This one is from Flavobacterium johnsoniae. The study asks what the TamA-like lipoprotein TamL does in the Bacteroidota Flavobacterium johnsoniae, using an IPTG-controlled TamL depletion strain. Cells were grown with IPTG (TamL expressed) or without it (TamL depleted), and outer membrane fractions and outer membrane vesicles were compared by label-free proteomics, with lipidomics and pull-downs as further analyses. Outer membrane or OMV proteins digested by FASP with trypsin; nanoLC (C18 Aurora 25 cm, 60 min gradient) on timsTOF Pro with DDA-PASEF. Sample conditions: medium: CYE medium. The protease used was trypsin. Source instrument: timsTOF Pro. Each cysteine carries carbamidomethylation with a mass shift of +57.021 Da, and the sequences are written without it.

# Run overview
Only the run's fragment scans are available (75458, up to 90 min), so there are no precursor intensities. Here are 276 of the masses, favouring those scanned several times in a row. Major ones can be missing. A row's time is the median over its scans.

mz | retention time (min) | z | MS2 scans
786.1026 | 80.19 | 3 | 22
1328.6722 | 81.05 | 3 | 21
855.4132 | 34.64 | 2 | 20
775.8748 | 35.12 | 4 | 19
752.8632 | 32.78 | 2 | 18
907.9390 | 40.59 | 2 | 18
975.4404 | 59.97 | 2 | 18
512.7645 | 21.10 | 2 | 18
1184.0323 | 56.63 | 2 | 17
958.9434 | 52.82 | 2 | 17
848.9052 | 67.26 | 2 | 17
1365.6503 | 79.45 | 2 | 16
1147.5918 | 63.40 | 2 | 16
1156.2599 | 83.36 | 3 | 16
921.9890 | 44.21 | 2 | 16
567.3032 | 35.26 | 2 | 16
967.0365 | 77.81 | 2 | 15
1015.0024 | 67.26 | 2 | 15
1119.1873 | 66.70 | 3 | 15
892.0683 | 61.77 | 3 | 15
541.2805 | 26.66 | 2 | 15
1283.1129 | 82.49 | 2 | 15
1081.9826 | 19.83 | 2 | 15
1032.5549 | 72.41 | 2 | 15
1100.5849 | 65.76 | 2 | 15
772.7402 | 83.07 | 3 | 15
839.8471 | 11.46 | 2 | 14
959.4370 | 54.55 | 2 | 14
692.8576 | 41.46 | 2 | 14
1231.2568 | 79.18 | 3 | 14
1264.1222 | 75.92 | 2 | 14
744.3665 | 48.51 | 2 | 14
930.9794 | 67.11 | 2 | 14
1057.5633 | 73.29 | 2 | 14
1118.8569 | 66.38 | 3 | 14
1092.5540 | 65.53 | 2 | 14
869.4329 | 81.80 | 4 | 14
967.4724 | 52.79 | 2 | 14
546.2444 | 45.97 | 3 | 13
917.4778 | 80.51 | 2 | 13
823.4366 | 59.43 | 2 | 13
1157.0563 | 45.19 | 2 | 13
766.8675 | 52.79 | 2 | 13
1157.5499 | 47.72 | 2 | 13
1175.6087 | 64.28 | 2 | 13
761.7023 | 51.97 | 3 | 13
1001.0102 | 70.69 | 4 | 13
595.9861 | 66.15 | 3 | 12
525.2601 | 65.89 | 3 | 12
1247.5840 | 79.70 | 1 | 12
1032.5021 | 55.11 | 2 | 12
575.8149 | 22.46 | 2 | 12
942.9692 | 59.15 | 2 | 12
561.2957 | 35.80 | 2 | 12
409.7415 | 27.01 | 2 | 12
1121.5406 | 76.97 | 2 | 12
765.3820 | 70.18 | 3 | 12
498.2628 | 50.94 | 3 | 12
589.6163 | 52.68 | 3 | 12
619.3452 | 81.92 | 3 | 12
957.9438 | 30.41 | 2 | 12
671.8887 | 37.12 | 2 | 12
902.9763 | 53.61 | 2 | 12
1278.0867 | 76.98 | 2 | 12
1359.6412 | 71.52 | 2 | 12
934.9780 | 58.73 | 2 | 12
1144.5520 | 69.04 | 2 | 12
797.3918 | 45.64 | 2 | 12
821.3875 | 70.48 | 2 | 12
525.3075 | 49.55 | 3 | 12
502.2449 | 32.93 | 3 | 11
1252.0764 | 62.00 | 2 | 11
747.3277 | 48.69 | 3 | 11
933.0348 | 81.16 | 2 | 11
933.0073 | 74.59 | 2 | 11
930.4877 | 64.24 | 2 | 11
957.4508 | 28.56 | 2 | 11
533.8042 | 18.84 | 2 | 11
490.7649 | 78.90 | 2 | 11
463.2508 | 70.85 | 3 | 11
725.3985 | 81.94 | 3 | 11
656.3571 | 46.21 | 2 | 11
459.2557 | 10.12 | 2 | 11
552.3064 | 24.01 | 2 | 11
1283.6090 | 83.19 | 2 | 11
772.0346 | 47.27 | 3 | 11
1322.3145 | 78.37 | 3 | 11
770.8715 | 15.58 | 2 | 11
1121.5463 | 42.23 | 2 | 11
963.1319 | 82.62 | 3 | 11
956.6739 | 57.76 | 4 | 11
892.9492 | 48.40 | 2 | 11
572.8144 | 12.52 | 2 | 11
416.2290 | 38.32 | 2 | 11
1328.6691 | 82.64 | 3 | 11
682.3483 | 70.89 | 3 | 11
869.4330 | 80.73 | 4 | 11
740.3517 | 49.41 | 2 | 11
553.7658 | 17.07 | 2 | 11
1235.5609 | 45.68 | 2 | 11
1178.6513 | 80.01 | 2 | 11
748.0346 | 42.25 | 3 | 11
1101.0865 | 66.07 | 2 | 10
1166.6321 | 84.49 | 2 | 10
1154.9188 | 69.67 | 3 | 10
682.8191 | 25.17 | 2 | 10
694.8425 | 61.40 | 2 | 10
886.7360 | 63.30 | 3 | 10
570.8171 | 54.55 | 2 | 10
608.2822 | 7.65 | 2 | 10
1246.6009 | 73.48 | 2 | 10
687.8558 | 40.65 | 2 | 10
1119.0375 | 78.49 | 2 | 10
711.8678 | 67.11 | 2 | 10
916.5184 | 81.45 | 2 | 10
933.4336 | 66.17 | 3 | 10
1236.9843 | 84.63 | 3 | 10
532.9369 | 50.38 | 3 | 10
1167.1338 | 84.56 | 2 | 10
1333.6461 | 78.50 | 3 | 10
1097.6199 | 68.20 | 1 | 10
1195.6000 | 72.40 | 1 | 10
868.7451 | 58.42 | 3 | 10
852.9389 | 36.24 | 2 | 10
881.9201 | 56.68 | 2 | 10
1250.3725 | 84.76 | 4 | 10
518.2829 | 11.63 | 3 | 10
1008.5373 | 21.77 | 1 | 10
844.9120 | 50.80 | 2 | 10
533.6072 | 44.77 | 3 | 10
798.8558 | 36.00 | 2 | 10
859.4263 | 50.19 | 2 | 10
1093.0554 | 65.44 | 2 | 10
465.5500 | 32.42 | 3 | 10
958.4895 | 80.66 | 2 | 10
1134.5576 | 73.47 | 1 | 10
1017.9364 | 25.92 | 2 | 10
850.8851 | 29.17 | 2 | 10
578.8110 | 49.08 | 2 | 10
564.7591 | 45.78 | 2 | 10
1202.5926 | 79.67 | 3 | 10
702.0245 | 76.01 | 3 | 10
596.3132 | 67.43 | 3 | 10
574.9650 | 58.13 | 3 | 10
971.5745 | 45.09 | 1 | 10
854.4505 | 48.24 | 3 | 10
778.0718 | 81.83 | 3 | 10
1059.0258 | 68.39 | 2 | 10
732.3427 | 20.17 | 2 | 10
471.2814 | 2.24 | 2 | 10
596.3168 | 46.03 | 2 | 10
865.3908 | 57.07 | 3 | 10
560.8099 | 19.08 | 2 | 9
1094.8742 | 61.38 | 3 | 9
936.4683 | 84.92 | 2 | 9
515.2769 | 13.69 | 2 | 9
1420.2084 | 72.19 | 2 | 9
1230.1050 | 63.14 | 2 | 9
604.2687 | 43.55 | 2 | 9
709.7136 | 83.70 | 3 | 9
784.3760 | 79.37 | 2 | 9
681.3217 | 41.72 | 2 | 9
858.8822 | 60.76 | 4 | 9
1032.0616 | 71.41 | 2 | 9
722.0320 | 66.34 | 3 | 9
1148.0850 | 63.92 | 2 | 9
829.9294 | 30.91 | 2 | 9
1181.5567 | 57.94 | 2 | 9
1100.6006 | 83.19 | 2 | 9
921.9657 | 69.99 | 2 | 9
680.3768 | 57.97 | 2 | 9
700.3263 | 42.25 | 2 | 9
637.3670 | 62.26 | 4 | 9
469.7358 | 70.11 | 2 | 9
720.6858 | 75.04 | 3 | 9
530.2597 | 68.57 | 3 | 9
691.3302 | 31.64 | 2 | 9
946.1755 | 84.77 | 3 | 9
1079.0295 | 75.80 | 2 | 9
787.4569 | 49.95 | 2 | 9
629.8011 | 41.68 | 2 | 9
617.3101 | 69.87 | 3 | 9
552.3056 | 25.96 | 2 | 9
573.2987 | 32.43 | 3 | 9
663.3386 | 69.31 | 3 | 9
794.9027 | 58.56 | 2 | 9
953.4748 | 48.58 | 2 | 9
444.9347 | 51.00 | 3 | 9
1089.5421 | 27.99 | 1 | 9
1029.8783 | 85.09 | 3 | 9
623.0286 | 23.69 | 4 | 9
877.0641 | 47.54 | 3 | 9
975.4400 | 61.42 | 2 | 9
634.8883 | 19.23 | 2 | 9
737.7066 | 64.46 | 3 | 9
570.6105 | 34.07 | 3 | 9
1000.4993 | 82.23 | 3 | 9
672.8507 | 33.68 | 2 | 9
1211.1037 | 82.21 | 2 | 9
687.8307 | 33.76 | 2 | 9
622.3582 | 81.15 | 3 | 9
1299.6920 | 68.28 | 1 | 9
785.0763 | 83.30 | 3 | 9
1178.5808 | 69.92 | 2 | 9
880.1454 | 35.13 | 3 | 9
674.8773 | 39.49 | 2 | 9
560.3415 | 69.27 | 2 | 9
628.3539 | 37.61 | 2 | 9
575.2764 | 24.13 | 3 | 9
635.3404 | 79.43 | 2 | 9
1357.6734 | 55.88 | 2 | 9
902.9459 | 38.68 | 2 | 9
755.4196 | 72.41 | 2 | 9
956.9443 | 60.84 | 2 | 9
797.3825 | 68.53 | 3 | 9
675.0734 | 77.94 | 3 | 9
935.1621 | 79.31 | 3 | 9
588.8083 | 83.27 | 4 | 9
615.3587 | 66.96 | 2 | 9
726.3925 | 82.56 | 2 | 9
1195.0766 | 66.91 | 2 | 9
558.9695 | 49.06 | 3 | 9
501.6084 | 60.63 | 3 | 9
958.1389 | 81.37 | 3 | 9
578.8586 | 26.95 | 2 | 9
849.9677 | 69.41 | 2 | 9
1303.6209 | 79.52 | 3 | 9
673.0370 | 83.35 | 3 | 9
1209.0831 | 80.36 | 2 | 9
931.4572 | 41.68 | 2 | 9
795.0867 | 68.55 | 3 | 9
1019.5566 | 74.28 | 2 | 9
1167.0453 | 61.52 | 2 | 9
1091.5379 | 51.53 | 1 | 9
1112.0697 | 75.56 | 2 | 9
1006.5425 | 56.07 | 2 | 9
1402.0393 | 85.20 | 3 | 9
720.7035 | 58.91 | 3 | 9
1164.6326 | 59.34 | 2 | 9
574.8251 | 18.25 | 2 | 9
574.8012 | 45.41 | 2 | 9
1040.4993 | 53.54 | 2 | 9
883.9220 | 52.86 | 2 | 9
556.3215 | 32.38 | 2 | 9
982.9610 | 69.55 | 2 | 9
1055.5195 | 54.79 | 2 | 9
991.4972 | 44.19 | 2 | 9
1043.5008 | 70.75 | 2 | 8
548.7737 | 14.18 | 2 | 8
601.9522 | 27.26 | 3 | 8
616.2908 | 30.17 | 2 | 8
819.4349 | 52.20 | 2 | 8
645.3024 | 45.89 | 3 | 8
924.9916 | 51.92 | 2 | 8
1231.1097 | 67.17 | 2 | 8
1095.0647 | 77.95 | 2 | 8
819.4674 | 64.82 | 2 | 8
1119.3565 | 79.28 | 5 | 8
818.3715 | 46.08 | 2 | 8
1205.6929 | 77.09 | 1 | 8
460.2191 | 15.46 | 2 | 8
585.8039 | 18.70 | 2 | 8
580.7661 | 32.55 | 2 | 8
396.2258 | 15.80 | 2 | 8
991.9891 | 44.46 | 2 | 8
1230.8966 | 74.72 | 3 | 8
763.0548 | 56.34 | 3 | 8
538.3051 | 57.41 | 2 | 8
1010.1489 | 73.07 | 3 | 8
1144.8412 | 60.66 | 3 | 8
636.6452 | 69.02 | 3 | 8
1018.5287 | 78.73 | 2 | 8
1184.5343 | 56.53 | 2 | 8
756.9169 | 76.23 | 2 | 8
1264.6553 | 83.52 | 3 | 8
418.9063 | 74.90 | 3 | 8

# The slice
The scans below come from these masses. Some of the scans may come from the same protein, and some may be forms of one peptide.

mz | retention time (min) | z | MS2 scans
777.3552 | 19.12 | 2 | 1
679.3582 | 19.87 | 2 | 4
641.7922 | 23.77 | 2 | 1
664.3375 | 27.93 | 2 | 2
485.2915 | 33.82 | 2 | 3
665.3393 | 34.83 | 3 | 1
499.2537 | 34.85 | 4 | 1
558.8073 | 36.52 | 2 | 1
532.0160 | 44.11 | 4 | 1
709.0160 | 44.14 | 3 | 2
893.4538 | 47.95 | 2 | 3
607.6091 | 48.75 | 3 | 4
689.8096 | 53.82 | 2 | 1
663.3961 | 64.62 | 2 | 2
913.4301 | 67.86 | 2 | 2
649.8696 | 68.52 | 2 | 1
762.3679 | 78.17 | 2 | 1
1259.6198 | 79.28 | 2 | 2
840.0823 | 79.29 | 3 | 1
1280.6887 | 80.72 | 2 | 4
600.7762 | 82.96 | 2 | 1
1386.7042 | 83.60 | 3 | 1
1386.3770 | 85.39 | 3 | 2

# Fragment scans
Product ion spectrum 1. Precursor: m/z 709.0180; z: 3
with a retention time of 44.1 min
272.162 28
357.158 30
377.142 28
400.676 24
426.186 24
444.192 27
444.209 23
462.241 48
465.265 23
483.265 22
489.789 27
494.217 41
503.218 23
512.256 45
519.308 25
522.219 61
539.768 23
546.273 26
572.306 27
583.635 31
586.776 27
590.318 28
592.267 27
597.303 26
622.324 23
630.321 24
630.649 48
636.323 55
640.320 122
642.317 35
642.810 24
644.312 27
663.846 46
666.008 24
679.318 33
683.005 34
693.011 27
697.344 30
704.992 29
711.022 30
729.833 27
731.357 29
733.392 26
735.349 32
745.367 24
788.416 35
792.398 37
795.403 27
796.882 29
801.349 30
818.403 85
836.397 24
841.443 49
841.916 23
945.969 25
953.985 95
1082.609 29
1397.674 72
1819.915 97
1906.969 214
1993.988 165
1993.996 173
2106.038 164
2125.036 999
Fragment matches: y3 +CHK at 444.209 | y5 +PV at 640.320 | y6++ +C at 400.676 | y8++ +NE at 522.219 | y10++ +LK at 642.810 | y11 +I at 1397.674 | y13++ +TH at 818.403 | y15 +AL at 1819.915 | y16 +S at 1906.969 | y16++ at 953.985 | y16+++ at 636.323 | y17 +S at 1993.996 | b4 at 377.142 | b10 at 1082.609 | y3-H2O at 426.186 | b11-NH3++ at 590.318 | parent at 2125.036 | SAL internal at 272.162 | CPV internal at 357.158 | PVCH internal at 494.217
Best hit: MSSALTHILKNECPVCHK (prob. 0.99)
Protein: DUF983 domain-containing protein (SAMN05444388_101178, A0A1M6RKD0)

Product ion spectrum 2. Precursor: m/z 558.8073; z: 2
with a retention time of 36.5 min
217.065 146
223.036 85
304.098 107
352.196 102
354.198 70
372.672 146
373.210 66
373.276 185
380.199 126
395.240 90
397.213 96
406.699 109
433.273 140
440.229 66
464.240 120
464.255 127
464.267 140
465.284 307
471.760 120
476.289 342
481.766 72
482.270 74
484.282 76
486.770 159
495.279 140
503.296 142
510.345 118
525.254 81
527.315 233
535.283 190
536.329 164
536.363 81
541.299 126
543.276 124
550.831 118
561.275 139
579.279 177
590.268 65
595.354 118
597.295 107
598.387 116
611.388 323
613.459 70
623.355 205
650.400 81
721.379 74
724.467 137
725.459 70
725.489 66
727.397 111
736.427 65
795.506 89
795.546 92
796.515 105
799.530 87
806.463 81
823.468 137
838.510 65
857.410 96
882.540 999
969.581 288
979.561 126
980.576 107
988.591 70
Fragment matches: y3 +ILK at 373.276 | y4 +H at 510.345 | y5 +T at 611.388 | y6 +L at 724.467 | y7 +A at 795.506 | y8 +S at 882.540 | y9 +S at 969.581 | b7++ at 372.672 | b8 +I at 857.410 | y9-H2O++ at 476.289 | b2-H2O at 217.065 | b3-H2O at 304.098 | b6-CH4SO at 543.276 | LTH internal at 352.196 | SALT internal at 373.210 | LTHI internal at 465.284
Best hit: M[Oxidation]SSALTHILK (prob. 0.99)
Protein: DUF983 domain-containing protein (SAMN05444388_101178, A0A1M6RKD0)

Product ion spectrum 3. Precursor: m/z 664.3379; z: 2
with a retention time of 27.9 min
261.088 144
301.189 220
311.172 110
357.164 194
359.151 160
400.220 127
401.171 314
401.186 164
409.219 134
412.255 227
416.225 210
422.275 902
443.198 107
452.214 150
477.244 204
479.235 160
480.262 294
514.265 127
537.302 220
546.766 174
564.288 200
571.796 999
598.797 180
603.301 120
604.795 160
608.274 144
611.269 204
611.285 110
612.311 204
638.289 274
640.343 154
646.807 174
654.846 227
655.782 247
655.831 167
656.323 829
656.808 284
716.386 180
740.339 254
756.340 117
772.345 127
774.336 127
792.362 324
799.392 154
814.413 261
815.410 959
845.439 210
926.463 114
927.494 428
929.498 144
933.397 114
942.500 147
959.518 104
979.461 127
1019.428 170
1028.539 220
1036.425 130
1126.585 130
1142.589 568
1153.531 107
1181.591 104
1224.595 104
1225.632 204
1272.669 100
Fragment matches: y3 +FKK at 422.275 | y4 +D at 537.302 | y6 +NY at 814.413 | y7 +L at 927.494 | y8 +T at 1028.539 | y9 +N at 1142.589 | y9++ at 571.796 | b4 at 401.171 | b5 +L at 514.265 | y10-NH3++ at 598.797 | b6-NH3 at 611.285 | b7-NH3 at 774.336 | b9-NH3 at 1036.425 | parent-NH3++ at 655.831 | ANTL internal at 400.220
Best hit: NANTLNYDFKK (prob. 0.99)
Protein: TonB-linked outer membrane protein, SusC/RagA family (SAMN05444388_103166, A0A1M5KPX7)

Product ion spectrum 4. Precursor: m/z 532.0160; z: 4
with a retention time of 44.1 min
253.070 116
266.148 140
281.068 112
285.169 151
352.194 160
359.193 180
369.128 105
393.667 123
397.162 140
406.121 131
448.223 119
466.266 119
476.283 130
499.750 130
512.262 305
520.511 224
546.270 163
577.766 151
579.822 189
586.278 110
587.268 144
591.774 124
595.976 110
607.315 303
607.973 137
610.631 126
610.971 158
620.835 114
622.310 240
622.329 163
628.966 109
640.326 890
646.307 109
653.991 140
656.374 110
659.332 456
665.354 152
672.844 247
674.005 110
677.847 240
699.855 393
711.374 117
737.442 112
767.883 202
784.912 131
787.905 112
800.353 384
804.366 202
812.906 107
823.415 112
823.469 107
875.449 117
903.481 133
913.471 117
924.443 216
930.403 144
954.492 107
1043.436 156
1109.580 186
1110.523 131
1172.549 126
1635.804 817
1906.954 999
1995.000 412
Fragment matches: y5 at 640.326 | y6 +C at 800.353 | y8 +NE at 1043.436 | y9++ +K at 586.278 | y12++ +HIL at 767.883 | y12+++ at 512.262 | y13 +T at 1635.804 | y15+++ +AL at 607.315 | y16 +S at 1906.954 | b8-H2O at 823.415 | LTH internal at 352.194 | SSAL internal at 359.193 | VCH internal at 397.162
Best hit: MSSALTHILKNECPVCHK (prob. 0.90)
Protein: DUF983 domain-containing protein (SAMN05444388_101178, A0A1M6RKD0)

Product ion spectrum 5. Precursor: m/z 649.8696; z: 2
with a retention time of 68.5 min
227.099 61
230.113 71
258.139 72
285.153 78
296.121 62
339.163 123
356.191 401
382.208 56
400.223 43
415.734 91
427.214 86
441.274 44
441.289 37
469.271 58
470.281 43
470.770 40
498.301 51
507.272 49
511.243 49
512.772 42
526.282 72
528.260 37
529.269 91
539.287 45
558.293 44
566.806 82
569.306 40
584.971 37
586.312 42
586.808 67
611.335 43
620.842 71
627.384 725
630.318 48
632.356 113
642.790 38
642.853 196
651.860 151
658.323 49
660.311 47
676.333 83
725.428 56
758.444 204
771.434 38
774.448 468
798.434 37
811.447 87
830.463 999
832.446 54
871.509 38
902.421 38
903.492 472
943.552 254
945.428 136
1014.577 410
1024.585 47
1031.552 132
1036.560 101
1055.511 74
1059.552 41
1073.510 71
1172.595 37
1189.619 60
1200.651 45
Fragment matches: y6 at 632.356 | y8 +PT at 830.463 | y8++ at 415.734 | y9 +I at 943.552 | y10 +A at 1014.577 | b3 +NGI at 285.153 | b4 +A at 356.191 | b5 +I at 469.271 | b4-NH3 at 339.163 | IPTD internal at 427.214 | PTDLV internal at 526.282
Best hit: NGIAIPTDLVTGK (prob. 0.60)
Protein: Na+/proline symporter (SAMN05444388_102380, A0A1M5J4D0), if the peptide is right

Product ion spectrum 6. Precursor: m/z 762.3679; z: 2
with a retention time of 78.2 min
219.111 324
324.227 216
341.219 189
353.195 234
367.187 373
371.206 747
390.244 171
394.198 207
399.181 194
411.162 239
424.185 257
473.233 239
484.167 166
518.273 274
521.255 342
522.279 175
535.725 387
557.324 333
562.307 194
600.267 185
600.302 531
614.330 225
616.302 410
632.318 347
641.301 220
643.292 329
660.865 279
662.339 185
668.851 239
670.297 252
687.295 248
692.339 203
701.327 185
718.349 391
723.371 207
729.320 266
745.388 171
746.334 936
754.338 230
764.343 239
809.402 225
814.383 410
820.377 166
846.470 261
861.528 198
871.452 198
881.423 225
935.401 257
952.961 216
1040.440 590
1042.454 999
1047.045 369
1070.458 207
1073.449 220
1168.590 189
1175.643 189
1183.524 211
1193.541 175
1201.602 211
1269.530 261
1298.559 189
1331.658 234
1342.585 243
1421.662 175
Fragment matches: y6 at 746.334 | y8 +YM at 1040.440 | y10++ +WI at 670.297 | b3 +LAW at 371.206 | b9 at 1168.590 | b10 +Y at 1331.658 | y6-NH3 at 729.320 | b3-H2O at 353.195 | b8-H2O++ at 518.273 | b11-NH3++ at 701.327
Best hit: LAWIYMFKDYSS (prob. 0.99)
Protein: DUF983 domain-containing protein (SAMN05444388_101178, A0A1M6RKD0)

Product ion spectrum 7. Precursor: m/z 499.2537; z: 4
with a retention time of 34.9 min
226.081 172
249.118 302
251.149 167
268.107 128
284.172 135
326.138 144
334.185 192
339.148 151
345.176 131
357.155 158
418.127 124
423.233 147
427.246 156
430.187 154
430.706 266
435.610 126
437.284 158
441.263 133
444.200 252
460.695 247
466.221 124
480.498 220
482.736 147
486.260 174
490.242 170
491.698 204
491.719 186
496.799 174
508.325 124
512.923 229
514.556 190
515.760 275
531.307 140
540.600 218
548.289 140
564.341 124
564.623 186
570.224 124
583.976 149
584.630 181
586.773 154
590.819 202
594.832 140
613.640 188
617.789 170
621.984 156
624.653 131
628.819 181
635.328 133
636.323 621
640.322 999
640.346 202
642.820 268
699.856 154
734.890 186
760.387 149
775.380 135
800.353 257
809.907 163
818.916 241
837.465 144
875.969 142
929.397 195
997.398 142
Compared with scan 1, this peptide measures about 131.05 Da lighter. The peaks in common include that scan's y3, y5, y10++ and y16+++.
Fragment matches: y2 +HK at 284.172 | y3 +C at 444.200 | y5 +PV at 640.322 | y6 +C at 800.353 | y7 +E at 929.397 | y10++ +LKN at 642.820 | y16+++ at 636.323 | y13-NH3++ at 809.907 | ALTH internal at 423.233
Best hit: SSALTHILKNECPVCHK (prob. 0.90)
Protein: DUF983 domain-containing protein (SAMN05444388_101178, A0A1M6RKD0)

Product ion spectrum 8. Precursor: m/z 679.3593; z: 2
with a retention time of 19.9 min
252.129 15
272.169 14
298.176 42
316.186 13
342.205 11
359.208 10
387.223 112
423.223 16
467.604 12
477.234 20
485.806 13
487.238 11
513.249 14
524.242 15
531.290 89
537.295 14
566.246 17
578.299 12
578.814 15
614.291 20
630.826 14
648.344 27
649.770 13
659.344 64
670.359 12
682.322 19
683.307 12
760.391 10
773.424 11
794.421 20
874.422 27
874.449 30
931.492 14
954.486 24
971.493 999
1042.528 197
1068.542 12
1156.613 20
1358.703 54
Fragment matches: y3 +SPL at 316.186 | y4 +A at 387.223 | b10 at 971.493 | b11 +A at 1042.528 | y3-H2O at 298.176 | b11-NH3++ at 513.249 | parent-H2O++ at 670.359
Best hit: VRGGGSLTQDASPL (prob. 0.45)
Protein: TonB-linked outer membrane protein, SusC/RagA family (SAMN05444388_103166, A0A1M5KPX7), if the peptide is right

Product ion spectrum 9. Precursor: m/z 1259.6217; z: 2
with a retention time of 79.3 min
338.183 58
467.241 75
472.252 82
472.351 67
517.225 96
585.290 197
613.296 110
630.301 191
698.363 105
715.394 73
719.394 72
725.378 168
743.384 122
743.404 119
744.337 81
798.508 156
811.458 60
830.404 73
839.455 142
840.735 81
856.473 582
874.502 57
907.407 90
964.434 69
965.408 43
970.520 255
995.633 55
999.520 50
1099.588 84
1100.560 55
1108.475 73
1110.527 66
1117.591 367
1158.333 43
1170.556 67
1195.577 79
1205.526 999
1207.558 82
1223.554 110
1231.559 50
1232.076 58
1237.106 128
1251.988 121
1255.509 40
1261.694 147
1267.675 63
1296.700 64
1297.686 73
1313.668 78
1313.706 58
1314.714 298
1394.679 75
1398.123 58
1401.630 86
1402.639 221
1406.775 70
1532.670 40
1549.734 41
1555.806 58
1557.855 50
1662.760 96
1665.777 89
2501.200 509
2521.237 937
Fragment matches: y2 +YR at 338.183 | y5 +DYQ at 744.337 | y6 +Y at 907.407 | y7 +G at 964.434 | y9 +GS at 1108.475 | y10 +P at 1205.526 | y12 +PV at 1401.630 | y14 +NF at 1662.760 | b5 at 517.225 | b6 +L at 630.301 | b7 +L at 743.384 | b8 +I at 856.473 | b9 +N at 970.520 | b10 +F at 1117.591 | b12 +PV at 1313.706 | b7-H2O at 725.378 | b8-NH3 at 839.455 | b10-H2O at 1099.588 | b10-NH3 at 1100.560 | b12-NH3 at 1296.700
Best hit: NVTSDLLINFPVPGSGYDYQYR (prob. 0.99)
Protein: TonB-linked outer membrane protein, SusC/RagA family (SAMN05444388_103166, A0A1M5KPX7)

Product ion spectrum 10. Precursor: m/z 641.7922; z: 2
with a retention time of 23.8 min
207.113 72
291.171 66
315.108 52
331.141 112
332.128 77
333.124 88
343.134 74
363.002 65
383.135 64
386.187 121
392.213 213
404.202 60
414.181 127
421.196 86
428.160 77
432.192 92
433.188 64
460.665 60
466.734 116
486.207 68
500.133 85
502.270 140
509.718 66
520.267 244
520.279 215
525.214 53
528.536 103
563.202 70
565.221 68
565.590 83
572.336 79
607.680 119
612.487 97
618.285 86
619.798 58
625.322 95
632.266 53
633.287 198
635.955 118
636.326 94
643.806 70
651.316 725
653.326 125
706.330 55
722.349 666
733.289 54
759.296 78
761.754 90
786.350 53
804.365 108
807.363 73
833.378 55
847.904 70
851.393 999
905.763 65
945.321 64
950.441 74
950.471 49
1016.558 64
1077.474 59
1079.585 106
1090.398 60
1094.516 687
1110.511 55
Fragment matches: y3 +GSK at 291.171 | y4 +T at 392.213 | y5 +Q at 520.267 | y6 +M at 651.316 | y7 +A at 722.349 | y8 +E at 851.393 | y9 +V at 950.471 | y11 +GS at 1094.516 | b4 at 333.124 | b5 +V at 432.192 | b7 +EA at 632.266 | y5-H2O at 502.270 | y8-H2O at 833.378 | y9-H2O++ at 466.734 | y11-NH3 at 1077.474 | b4-H2O at 315.108 | b5-H2O at 414.181 | parent-NH3++ at 633.287 | AMQ internal at 331.141 | EAM internal at 332.128
Best hit: GMGSVEAMQTGSK (prob. 0.99)
Protein: Inosine-5'-monophosphate dehydrogenase (guaB, A0A1M7C5P0)

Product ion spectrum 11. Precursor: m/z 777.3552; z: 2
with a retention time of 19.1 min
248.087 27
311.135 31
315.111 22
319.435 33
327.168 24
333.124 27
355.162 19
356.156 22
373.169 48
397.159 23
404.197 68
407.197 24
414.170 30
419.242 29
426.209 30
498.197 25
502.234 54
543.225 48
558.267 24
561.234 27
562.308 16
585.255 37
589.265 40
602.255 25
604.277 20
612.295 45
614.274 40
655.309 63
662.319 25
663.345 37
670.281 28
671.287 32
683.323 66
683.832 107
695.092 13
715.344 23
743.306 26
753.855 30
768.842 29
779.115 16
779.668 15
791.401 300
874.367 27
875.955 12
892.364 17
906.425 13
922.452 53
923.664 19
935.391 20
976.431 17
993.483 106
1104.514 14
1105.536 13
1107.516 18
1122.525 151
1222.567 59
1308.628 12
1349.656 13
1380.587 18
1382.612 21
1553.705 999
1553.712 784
Compared with scan 10, this peptide measures about 271.13 Da heavier. The peaks in common include that scan's b4. Shifted by that mass: that scan's y4 to 663.345 (y6 here), y5 to 791.401 (y7 here), y6 to 922.452 (y8 here), y7 to 993.483 (y9 here), y8 to 1122.525 (y10 here).
Fragment matches: y6 at 663.345 | y7 +Q at 791.401 | y8 +M at 922.452 | y9 +A at 993.483 | y10 +E at 1122.525 | y12 +SV at 1308.628 | y13++ +G at 683.323 | b4 at 333.124 | b6 +VE at 561.234 | y10-H2O at 1104.514 | b4-H2O at 315.111 | b6-H2O at 543.225 | parent-NH3++ at 768.842 | parent at 1553.712
Best hit: GMGSVEAMQTGSKDR (prob. 0.99)
Protein: Inosine-5'-monophosphate dehydrogenase (guaB, A0A1M7C5P0)

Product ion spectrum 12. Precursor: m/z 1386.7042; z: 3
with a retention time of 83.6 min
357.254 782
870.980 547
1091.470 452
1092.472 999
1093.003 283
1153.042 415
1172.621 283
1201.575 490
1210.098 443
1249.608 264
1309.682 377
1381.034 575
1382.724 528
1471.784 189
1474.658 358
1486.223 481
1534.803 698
Fragment matches: y3 +IPK at 357.254 | y11 at 1172.621 | y13 +WI at 1471.784 | y16++ +PTA at 870.980 | b11 at 1091.470 | parent-NH3+++ at 1381.034
Best hit: ASYGEAGNNNIPVGQQTQIFQSIPTAWIN[Deamidated]GVTSVWAIPK (prob. 0.45)
Protein: TonB-linked outer membrane protein, SusC/RagA family (SAMN05444388_103166, A0A1M5KPX7), if the peptide is right

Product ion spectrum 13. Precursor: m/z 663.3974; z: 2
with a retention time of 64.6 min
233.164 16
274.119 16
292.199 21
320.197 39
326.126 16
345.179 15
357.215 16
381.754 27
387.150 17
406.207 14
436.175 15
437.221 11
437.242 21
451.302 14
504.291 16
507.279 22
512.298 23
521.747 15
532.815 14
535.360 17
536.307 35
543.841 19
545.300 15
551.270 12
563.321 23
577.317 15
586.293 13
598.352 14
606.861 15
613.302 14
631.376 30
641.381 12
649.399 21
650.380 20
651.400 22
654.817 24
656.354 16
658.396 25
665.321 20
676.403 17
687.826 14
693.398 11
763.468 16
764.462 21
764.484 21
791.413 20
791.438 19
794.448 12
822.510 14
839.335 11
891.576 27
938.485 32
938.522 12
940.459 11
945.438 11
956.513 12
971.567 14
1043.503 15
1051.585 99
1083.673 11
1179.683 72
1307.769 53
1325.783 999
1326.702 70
Fragment matches: no ion series assigned
Best hit: unassigned

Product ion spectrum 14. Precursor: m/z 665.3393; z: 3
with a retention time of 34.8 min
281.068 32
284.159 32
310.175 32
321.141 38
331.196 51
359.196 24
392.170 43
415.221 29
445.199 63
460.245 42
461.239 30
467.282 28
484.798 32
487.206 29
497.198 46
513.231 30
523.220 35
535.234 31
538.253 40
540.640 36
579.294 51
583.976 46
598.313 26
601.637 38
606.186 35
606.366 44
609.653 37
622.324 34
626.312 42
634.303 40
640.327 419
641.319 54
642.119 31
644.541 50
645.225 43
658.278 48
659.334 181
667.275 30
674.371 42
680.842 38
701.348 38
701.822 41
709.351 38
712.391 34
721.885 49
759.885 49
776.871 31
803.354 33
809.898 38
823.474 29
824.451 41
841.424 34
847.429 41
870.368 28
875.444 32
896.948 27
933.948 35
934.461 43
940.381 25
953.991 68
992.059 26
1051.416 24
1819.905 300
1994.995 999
Fragment matches: y5 at 640.327 | y16++ at 953.991 | b4 at 359.196 | b5 +T at 460.245 | b8 +HIL at 823.474 | y6-NH3++ at 392.170 | y10-NH3++ at 634.303 | y13-NH3++ at 809.898 | b6-H2O at 579.294 | b9-H2O++ at 467.282 | parent-H2O+++ at 659.334
Best hit: SSALTHILKNECPVCHK (prob. 0.90)
Protein: DUF983 domain-containing protein (SAMN05444388_101178, A0A1M6RKD0)

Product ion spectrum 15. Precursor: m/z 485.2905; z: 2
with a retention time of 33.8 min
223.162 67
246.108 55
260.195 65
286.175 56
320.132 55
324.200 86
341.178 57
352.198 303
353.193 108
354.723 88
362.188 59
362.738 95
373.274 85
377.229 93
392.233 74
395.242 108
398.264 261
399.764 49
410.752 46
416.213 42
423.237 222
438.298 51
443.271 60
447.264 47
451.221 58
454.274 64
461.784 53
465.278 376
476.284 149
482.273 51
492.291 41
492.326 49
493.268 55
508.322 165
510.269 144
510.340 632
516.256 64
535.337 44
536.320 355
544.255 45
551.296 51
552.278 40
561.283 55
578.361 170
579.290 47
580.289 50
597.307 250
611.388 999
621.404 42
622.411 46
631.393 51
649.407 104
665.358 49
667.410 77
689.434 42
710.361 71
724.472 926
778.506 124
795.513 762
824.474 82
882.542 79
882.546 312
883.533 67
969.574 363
Compared with scan 2, this peptide measures about 147.03 Da lighter. Recurring here: scan 2's y3, y4, y5, y6, y7 and y8.
Fragment matches: y2 +LK at 260.195 | y3 +I at 373.274 | y4 +H at 510.340 | y5 +T at 611.388 | y6 +L at 724.472 | y6++ at 362.738 | y7 +A at 795.513 | y7++ at 398.264 | y8 +S at 882.542 | b3 +SSA at 246.108 | b6 +LTH at 597.307 | y4-H2O at 492.326 | b4-H2O at 341.178 | b6-H2O at 579.290 | parent-H2O++ at 476.284 | parent at 969.574 | ALT internal at 286.175 | LTH internal at 352.198 | ALTH internal at 423.237
Best hit: SSALTHILK (prob. 0.99)
Protein: DUF983 domain-containing protein (SAMN05444388_101178, A0A1M6RKD0)

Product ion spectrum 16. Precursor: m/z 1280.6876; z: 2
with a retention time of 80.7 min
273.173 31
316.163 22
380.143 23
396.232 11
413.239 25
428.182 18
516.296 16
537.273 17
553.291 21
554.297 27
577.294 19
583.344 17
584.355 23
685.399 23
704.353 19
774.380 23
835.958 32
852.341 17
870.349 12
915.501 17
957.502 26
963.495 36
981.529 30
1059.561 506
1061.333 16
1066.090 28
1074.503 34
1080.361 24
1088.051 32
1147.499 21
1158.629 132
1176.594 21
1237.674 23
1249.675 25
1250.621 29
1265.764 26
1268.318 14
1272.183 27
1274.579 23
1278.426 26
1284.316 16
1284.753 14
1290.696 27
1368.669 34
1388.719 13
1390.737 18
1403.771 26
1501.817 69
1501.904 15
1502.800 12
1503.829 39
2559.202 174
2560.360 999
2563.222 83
Fragment matches: y6 at 685.399 | y9 +PNY at 1059.561 | y10 +V at 1158.629 | b4 at 413.239 | b6 +GL at 583.344 | b11 at 1176.594 | b14 +LLV at 1501.817 | parent-NH3++ at 1272.183 | parent at 2560.360 | TYD internal at 380.143
Best hit: IIGEGLTYDDVLLVPNYSNVLPR (prob. 0.90)
Protein: Inosine-5'-monophosphate dehydrogenase (guaB, A0A1M7C5P0)

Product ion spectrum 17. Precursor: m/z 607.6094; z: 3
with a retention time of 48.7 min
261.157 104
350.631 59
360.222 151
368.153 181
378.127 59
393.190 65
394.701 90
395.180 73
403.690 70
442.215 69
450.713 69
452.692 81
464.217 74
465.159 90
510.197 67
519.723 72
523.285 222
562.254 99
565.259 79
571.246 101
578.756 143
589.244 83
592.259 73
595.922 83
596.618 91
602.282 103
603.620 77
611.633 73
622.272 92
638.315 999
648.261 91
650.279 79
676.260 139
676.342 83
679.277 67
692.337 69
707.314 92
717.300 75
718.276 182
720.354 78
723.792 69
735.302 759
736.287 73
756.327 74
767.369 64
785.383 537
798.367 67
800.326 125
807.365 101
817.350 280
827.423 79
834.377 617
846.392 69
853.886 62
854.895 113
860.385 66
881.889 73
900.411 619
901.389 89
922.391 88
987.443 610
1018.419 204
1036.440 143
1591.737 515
Fragment matches: y3 +GGK at 261.157 | y4 +V at 360.222 | y5 +Y at 523.285 | y6 +D at 638.315 | y7 +F at 785.383 | y7++ at 393.190 | y8 +D at 900.411 | y8++ at 450.713 | y9 +S at 987.443 | y14 at 1591.737 | y15++ +D at 853.886 | b6 at 735.302 | b6++ at 368.153 | b7 +V at 834.377 | b9 +SD at 1036.440 | b10++ +F at 592.259 | y7-H2O at 767.369 | b5-NH3 at 589.244 | b6-H2O at 717.300 | b6-NH3 at 718.276 | b7-NH3 at 817.350 | b8-NH3++ at 452.692 | b9-H2O at 1018.419 | b9-NH3++ at 510.197 | b14-H2O++ at 800.326 | a6 at 707.314 | DFD internal at 378.127 | SDFD internal at 465.159
Best hit: NDGRYEVSDFDYVGGK (prob. 0.99)
Protein: TonB-linked outer membrane protein, SusC/RagA family (SAMN05444388_103166, A0A1M5KPX7)

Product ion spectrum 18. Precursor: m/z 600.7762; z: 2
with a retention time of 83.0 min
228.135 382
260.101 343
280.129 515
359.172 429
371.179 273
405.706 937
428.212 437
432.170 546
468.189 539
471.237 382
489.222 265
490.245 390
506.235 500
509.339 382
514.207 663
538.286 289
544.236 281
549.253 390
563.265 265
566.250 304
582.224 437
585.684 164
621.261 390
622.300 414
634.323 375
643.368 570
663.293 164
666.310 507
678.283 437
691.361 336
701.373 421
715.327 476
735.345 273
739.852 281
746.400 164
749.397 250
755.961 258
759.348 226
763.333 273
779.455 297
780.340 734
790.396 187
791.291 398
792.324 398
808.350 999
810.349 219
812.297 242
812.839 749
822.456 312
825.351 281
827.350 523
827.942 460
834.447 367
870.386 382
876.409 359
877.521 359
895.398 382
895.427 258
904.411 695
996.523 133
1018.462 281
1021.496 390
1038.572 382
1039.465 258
Fragment matches: y2 +NF at 280.129 | b3 +QMV at 359.172 | b5 +FG at 563.265 | b7 +MN at 808.350 | y6-NH3 at 678.283 | y7-NH3 at 825.351 | b4-NH3 at 489.222 | b8-NH3 at 904.411
Best hit: QMVFGMNLNF (prob. 0.90)
Protein: TonB-linked outer membrane protein, SusC/RagA family (SAMN05444388_103166, A0A1M5KPX7)

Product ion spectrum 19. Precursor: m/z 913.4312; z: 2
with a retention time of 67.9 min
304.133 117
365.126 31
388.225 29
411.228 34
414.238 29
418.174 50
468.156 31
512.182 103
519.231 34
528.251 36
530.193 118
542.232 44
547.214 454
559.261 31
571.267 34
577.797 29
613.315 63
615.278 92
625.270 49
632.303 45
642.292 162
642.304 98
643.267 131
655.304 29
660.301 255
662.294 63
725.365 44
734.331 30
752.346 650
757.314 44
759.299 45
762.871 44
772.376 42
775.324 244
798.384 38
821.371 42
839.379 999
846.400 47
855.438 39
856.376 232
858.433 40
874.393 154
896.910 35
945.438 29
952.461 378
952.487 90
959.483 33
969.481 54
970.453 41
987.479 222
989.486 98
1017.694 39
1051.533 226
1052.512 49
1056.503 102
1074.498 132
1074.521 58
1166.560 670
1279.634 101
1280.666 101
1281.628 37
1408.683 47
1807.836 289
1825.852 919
Fragment matches: y3 +YTK at 411.228 | y5 +ED at 655.304 | y6 +P at 752.346 | y7 +S at 839.379 | y8 +L at 952.461 | y9 +V at 1051.533 | y10 +D at 1166.560 | y11 +I at 1279.634 | y12 +E at 1408.683 | b3 +TMA at 304.133 | b4 +N at 418.174 | b5 +E at 547.214 | b6 +I at 660.301 | b7 +D at 775.324 | b8 +V at 874.393 | b9 +L at 987.479 | b10 +S at 1074.521 | y6-H2O at 734.331 | y7-H2O at 821.371 | b5-NH3 at 530.193 | b6-H2O at 642.292 | b6-NH3 at 643.267 | b7-H2O at 757.314 | b8-H2O at 856.376 | b9-H2O at 969.481 | b9-NH3 at 970.453 | b10-H2O at 1056.503 | a6 at 632.303 | a8 at 846.400 | a9 at 959.483 | parent at 1825.852
Best hit: TMANEIDVLSPEDYTK (prob. 0.99)
Protein: TonB-linked outer membrane protein, SusC/RagA family (SAMN05444388_103166, A0A1M5KPX7)

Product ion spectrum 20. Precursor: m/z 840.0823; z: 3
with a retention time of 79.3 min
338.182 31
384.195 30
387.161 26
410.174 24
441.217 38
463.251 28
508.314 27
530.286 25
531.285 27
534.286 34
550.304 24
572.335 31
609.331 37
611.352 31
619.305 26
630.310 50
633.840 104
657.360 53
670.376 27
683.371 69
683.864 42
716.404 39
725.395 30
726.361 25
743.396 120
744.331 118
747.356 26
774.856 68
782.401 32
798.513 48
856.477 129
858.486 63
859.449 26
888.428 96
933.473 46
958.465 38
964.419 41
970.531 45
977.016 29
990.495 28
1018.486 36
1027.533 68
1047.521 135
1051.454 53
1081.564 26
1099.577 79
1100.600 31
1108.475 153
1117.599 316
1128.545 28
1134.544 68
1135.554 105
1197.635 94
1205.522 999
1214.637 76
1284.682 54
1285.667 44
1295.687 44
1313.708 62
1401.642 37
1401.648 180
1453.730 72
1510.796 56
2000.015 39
Same neutral mass as scan 9, in a different charge state and at about the same time. The peaks in common include that scan's b10, b12, y2, y5, y7, y9, y10 and y12.
Fragment matches: y2 +YR at 338.182 | y5 +DYQ at 744.331 | y7 +GY at 964.419 | y8 +S at 1051.454 | y9 +G at 1108.475 | y10 +P at 1205.522 | y12 +PV at 1401.642 | y13++ +F at 774.856 | y15++ +IN at 888.428 | b6 at 630.310 | b7 +L at 743.396 | b8 +I at 856.477 | b9 +N at 970.531 | b10 +F at 1117.599 | b11 +P at 1214.637 | b12 +V at 1313.708 | b4-H2O at 384.195 | b7-NH3 at 726.361 | b10-H2O at 1099.577 | b12-H2O at 1295.687
Best hit: NVTSDLLINFPVPGSGYDYQYR (prob. 0.99)
Protein: TonB-linked outer membrane protein, SusC/RagA family (SAMN05444388_103166, A0A1M5KPX7)
Apparently also in the isolation window: ESELKVNQVGLSVSGGFDYFITK (3+, m/z 839.77): y4 at 508.314 | y7 at 933.473 | y8 at 990.495 | y9 at 1047.521 | y10 at 1134.544 | b12 at 1284.682

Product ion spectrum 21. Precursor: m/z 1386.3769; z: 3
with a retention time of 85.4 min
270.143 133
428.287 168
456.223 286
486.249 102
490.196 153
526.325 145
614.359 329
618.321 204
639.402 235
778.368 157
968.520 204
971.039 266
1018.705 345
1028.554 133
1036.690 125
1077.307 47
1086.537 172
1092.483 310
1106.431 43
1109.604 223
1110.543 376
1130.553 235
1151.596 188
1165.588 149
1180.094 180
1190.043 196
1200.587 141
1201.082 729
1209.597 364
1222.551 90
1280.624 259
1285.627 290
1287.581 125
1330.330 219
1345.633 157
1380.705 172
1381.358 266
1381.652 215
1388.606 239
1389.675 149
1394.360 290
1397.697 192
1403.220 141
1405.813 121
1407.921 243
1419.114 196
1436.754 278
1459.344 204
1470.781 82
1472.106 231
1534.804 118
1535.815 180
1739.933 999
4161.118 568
Fragment matches: y4 at 428.287 | y5 +W at 614.359 | y13 at 1470.781 | y16 +PTA at 1739.933 | b13 at 1287.581 | b5-H2O at 490.196 | parent-NH3+++ at 1380.705
Best hit: ASYGEAGNNNIPVGQQTQIFQSIPTAWINGVTSVWAIPK (prob. 0.60)
Protein: TonB-linked outer membrane protein, SusC/RagA family (SAMN05444388_103166, A0A1M5KPX7), if the peptide is right

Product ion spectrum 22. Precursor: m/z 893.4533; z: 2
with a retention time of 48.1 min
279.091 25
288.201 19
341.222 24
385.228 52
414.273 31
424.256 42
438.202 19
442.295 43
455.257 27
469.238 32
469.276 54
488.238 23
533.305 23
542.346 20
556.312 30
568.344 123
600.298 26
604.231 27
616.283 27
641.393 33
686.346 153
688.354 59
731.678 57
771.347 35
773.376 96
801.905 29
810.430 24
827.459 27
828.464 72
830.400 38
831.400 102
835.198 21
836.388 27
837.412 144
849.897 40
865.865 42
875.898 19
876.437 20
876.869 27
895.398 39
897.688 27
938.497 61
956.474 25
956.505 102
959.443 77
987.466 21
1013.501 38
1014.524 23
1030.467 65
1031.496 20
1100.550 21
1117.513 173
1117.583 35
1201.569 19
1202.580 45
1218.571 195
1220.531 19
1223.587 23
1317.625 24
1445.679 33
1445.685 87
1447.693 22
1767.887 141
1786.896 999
Fragment matches: y2 +IR at 288.201 | y6 at 686.346 | y7 +S at 773.376 | y8 +G at 830.400 | y9 +E at 959.443 | y10 +A at 1030.467 | y11 +S at 1117.513 | y12 +T at 1218.571 | y13 +V at 1317.625 | y14 +Q at 1445.685 | b4 at 341.222 | b5 +Q at 469.276 | b6 +V at 568.344 | b9 +TSA at 827.459 | b10 +E at 956.505 | b12 +GS at 1100.550 | b9-NH3 at 810.430 | b10-H2O at 938.497
Best hit: IAGVQVTSAEGSPDADIR (prob. 0.99)
Protein: TonB-linked outer membrane protein, SusC/RagA family (SAMN05444388_103166, A0A1M5KPX7)

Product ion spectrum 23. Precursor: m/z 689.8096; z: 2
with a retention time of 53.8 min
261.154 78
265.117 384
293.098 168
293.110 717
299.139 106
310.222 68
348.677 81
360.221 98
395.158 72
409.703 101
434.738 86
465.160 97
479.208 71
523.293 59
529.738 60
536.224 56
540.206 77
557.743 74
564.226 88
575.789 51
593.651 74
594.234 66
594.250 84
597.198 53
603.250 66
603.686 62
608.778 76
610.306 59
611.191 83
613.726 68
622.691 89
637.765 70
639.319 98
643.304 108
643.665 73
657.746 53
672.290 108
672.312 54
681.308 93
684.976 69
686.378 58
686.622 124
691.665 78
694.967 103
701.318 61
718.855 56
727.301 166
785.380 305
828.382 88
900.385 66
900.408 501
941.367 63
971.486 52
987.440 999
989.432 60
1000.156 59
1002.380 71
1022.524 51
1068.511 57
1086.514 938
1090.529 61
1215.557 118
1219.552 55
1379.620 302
Compared with scan 17, the neutral mass is about 442.20 Da lighter. Recurring here: that scan's y3, y4, y5, y7, y8 and y9. Shifted by that mass: that scan's b9 to 594.234 (b5 here).
Fragment matches: y3 +GGK at 261.154 | y4 +V at 360.221 | y5 +Y at 523.293 | y7 +FD at 785.380 | y8 +D at 900.408 | y9 +S at 987.440 | y10 +V at 1086.514 | y11 +E at 1215.557 | b2 +YE at 293.110 | b4 +VS at 479.208 | b5 +D at 594.234 | y10-H2O at 1068.511 | a2 at 265.117 | parent-NH3++ at 681.308 | SDFD internal at 465.160
Best hit: YEVSDFDYVGGK (prob. 0.99)
Protein: TonB-linked outer membrane protein, SusC/RagA family (SAMN05444388_103166, A0A1M5KPX7)

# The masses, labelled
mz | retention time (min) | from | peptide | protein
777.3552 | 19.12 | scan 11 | GMGSVEAMQTGSKDR | guaB
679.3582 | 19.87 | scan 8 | VRGGGSLTQDASPL (only a guess) | TonB-linked outer membrane protein, SusC/RagA family (A0A1M5KPX7), if the peptide is right
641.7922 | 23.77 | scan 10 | GMGSVEAMQTGSK | guaB
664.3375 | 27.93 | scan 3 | NANTLNYDFKK | TonB-linked outer membrane protein, SusC/RagA family (A0A1M5KPX7)
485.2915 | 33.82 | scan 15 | SSALTHILK | DUF983 domain-containing protein (A0A1M6RKD0)
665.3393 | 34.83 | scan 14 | SSALTHILKNECPVCHK | DUF983 domain-containing protein (A0A1M6RKD0)
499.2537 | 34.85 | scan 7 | SSALTHILKNECPVCHK | DUF983 domain-containing protein (A0A1M6RKD0)
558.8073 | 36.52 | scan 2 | M[Oxidation]SSALTHILK | DUF983 domain-containing protein (A0A1M6RKD0)
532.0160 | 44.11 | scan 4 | MSSALTHILKNECPVCHK | DUF983 domain-containing protein (A0A1M6RKD0)
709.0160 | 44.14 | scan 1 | MSSALTHILKNECPVCHK | DUF983 domain-containing protein (A0A1M6RKD0)
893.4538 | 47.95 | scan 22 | IAGVQVTSAEGSPDADIR | TonB-linked outer membrane protein, SusC/RagA family (A0A1M5KPX7)
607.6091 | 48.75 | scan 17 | NDGRYEVSDFDYVGGK | TonB-linked outer membrane protein, SusC/RagA family (A0A1M5KPX7)
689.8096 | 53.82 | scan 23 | YEVSDFDYVGGK | TonB-linked outer membrane protein, SusC/RagA family (A0A1M5KPX7)
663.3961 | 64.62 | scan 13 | unlabelled | -
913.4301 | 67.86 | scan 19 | TMANEIDVLSPEDYTK | TonB-linked outer membrane protein, SusC/RagA family (A0A1M5KPX7)
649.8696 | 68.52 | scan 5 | NGIAIPTDLVTGK (uncertain) | Na+/proline symporter (A0A1M5J4D0), if the peptide is right
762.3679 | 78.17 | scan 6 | LAWIYMFKDYSS | DUF983 domain-containing protein (A0A1M6RKD0)
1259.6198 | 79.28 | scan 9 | NVTSDLLINFPVPGSGYDYQYR | TonB-linked outer membrane protein, SusC/RagA family (A0A1M5KPX7)
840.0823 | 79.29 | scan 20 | NVTSDLLINFPVPGSGYDYQYR | TonB-linked outer membrane protein, SusC/RagA family (A0A1M5KPX7)
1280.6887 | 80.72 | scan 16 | IIGEGLTYDDVLLVPNYSNVLPR | guaB
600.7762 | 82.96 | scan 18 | QMVFGMNLNF | TonB-linked outer membrane protein, SusC/RagA family (A0A1M5KPX7)
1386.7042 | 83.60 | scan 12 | ASYGEAGNNNIPVGQQTQIFQSIPTAWIN[Deamidated]GVTSVWAIPK (only a guess) | TonB-linked outer membrane protein, SusC/RagA family (A0A1M5KPX7), if the peptide is right
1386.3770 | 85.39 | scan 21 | ASYGEAGNNNIPVGQQTQIFQSIPTAWINGVTSVWAIPK (uncertain) | TonB-linked outer membrane protein, SusC/RagA family (A0A1M5KPX7), if the peptide is right

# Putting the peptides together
- Scans 1, 2, 4, 6, 7, 14 and 15: 5 peptides of DUF983 domain-containing protein (SAMN05444388_101178, A0A1M6RKD0). These scans cover residues 1-18 and 109-120 of its 120 residues.
- Scans 3, 9, 17, 18, 19, 20, 22 and 23: 7 peptides of TonB-linked outer membrane protein, SusC/RagA family (SAMN05444388_103166, A0A1M5KPX7). These scans cover residues 156-173, 256-271, 519-529, 732-753, 832-847 and 1071-1080 of its 1080 residues. Scans 8, 12 and 21 may belong here too.
- Scans 10, 11 and 16: 3 peptides of Inosine-5'-monophosphate dehydrogenase (guaB, A0A1M7C5P0). These scans cover residues 8-30 and 390-404 of its 490 residues.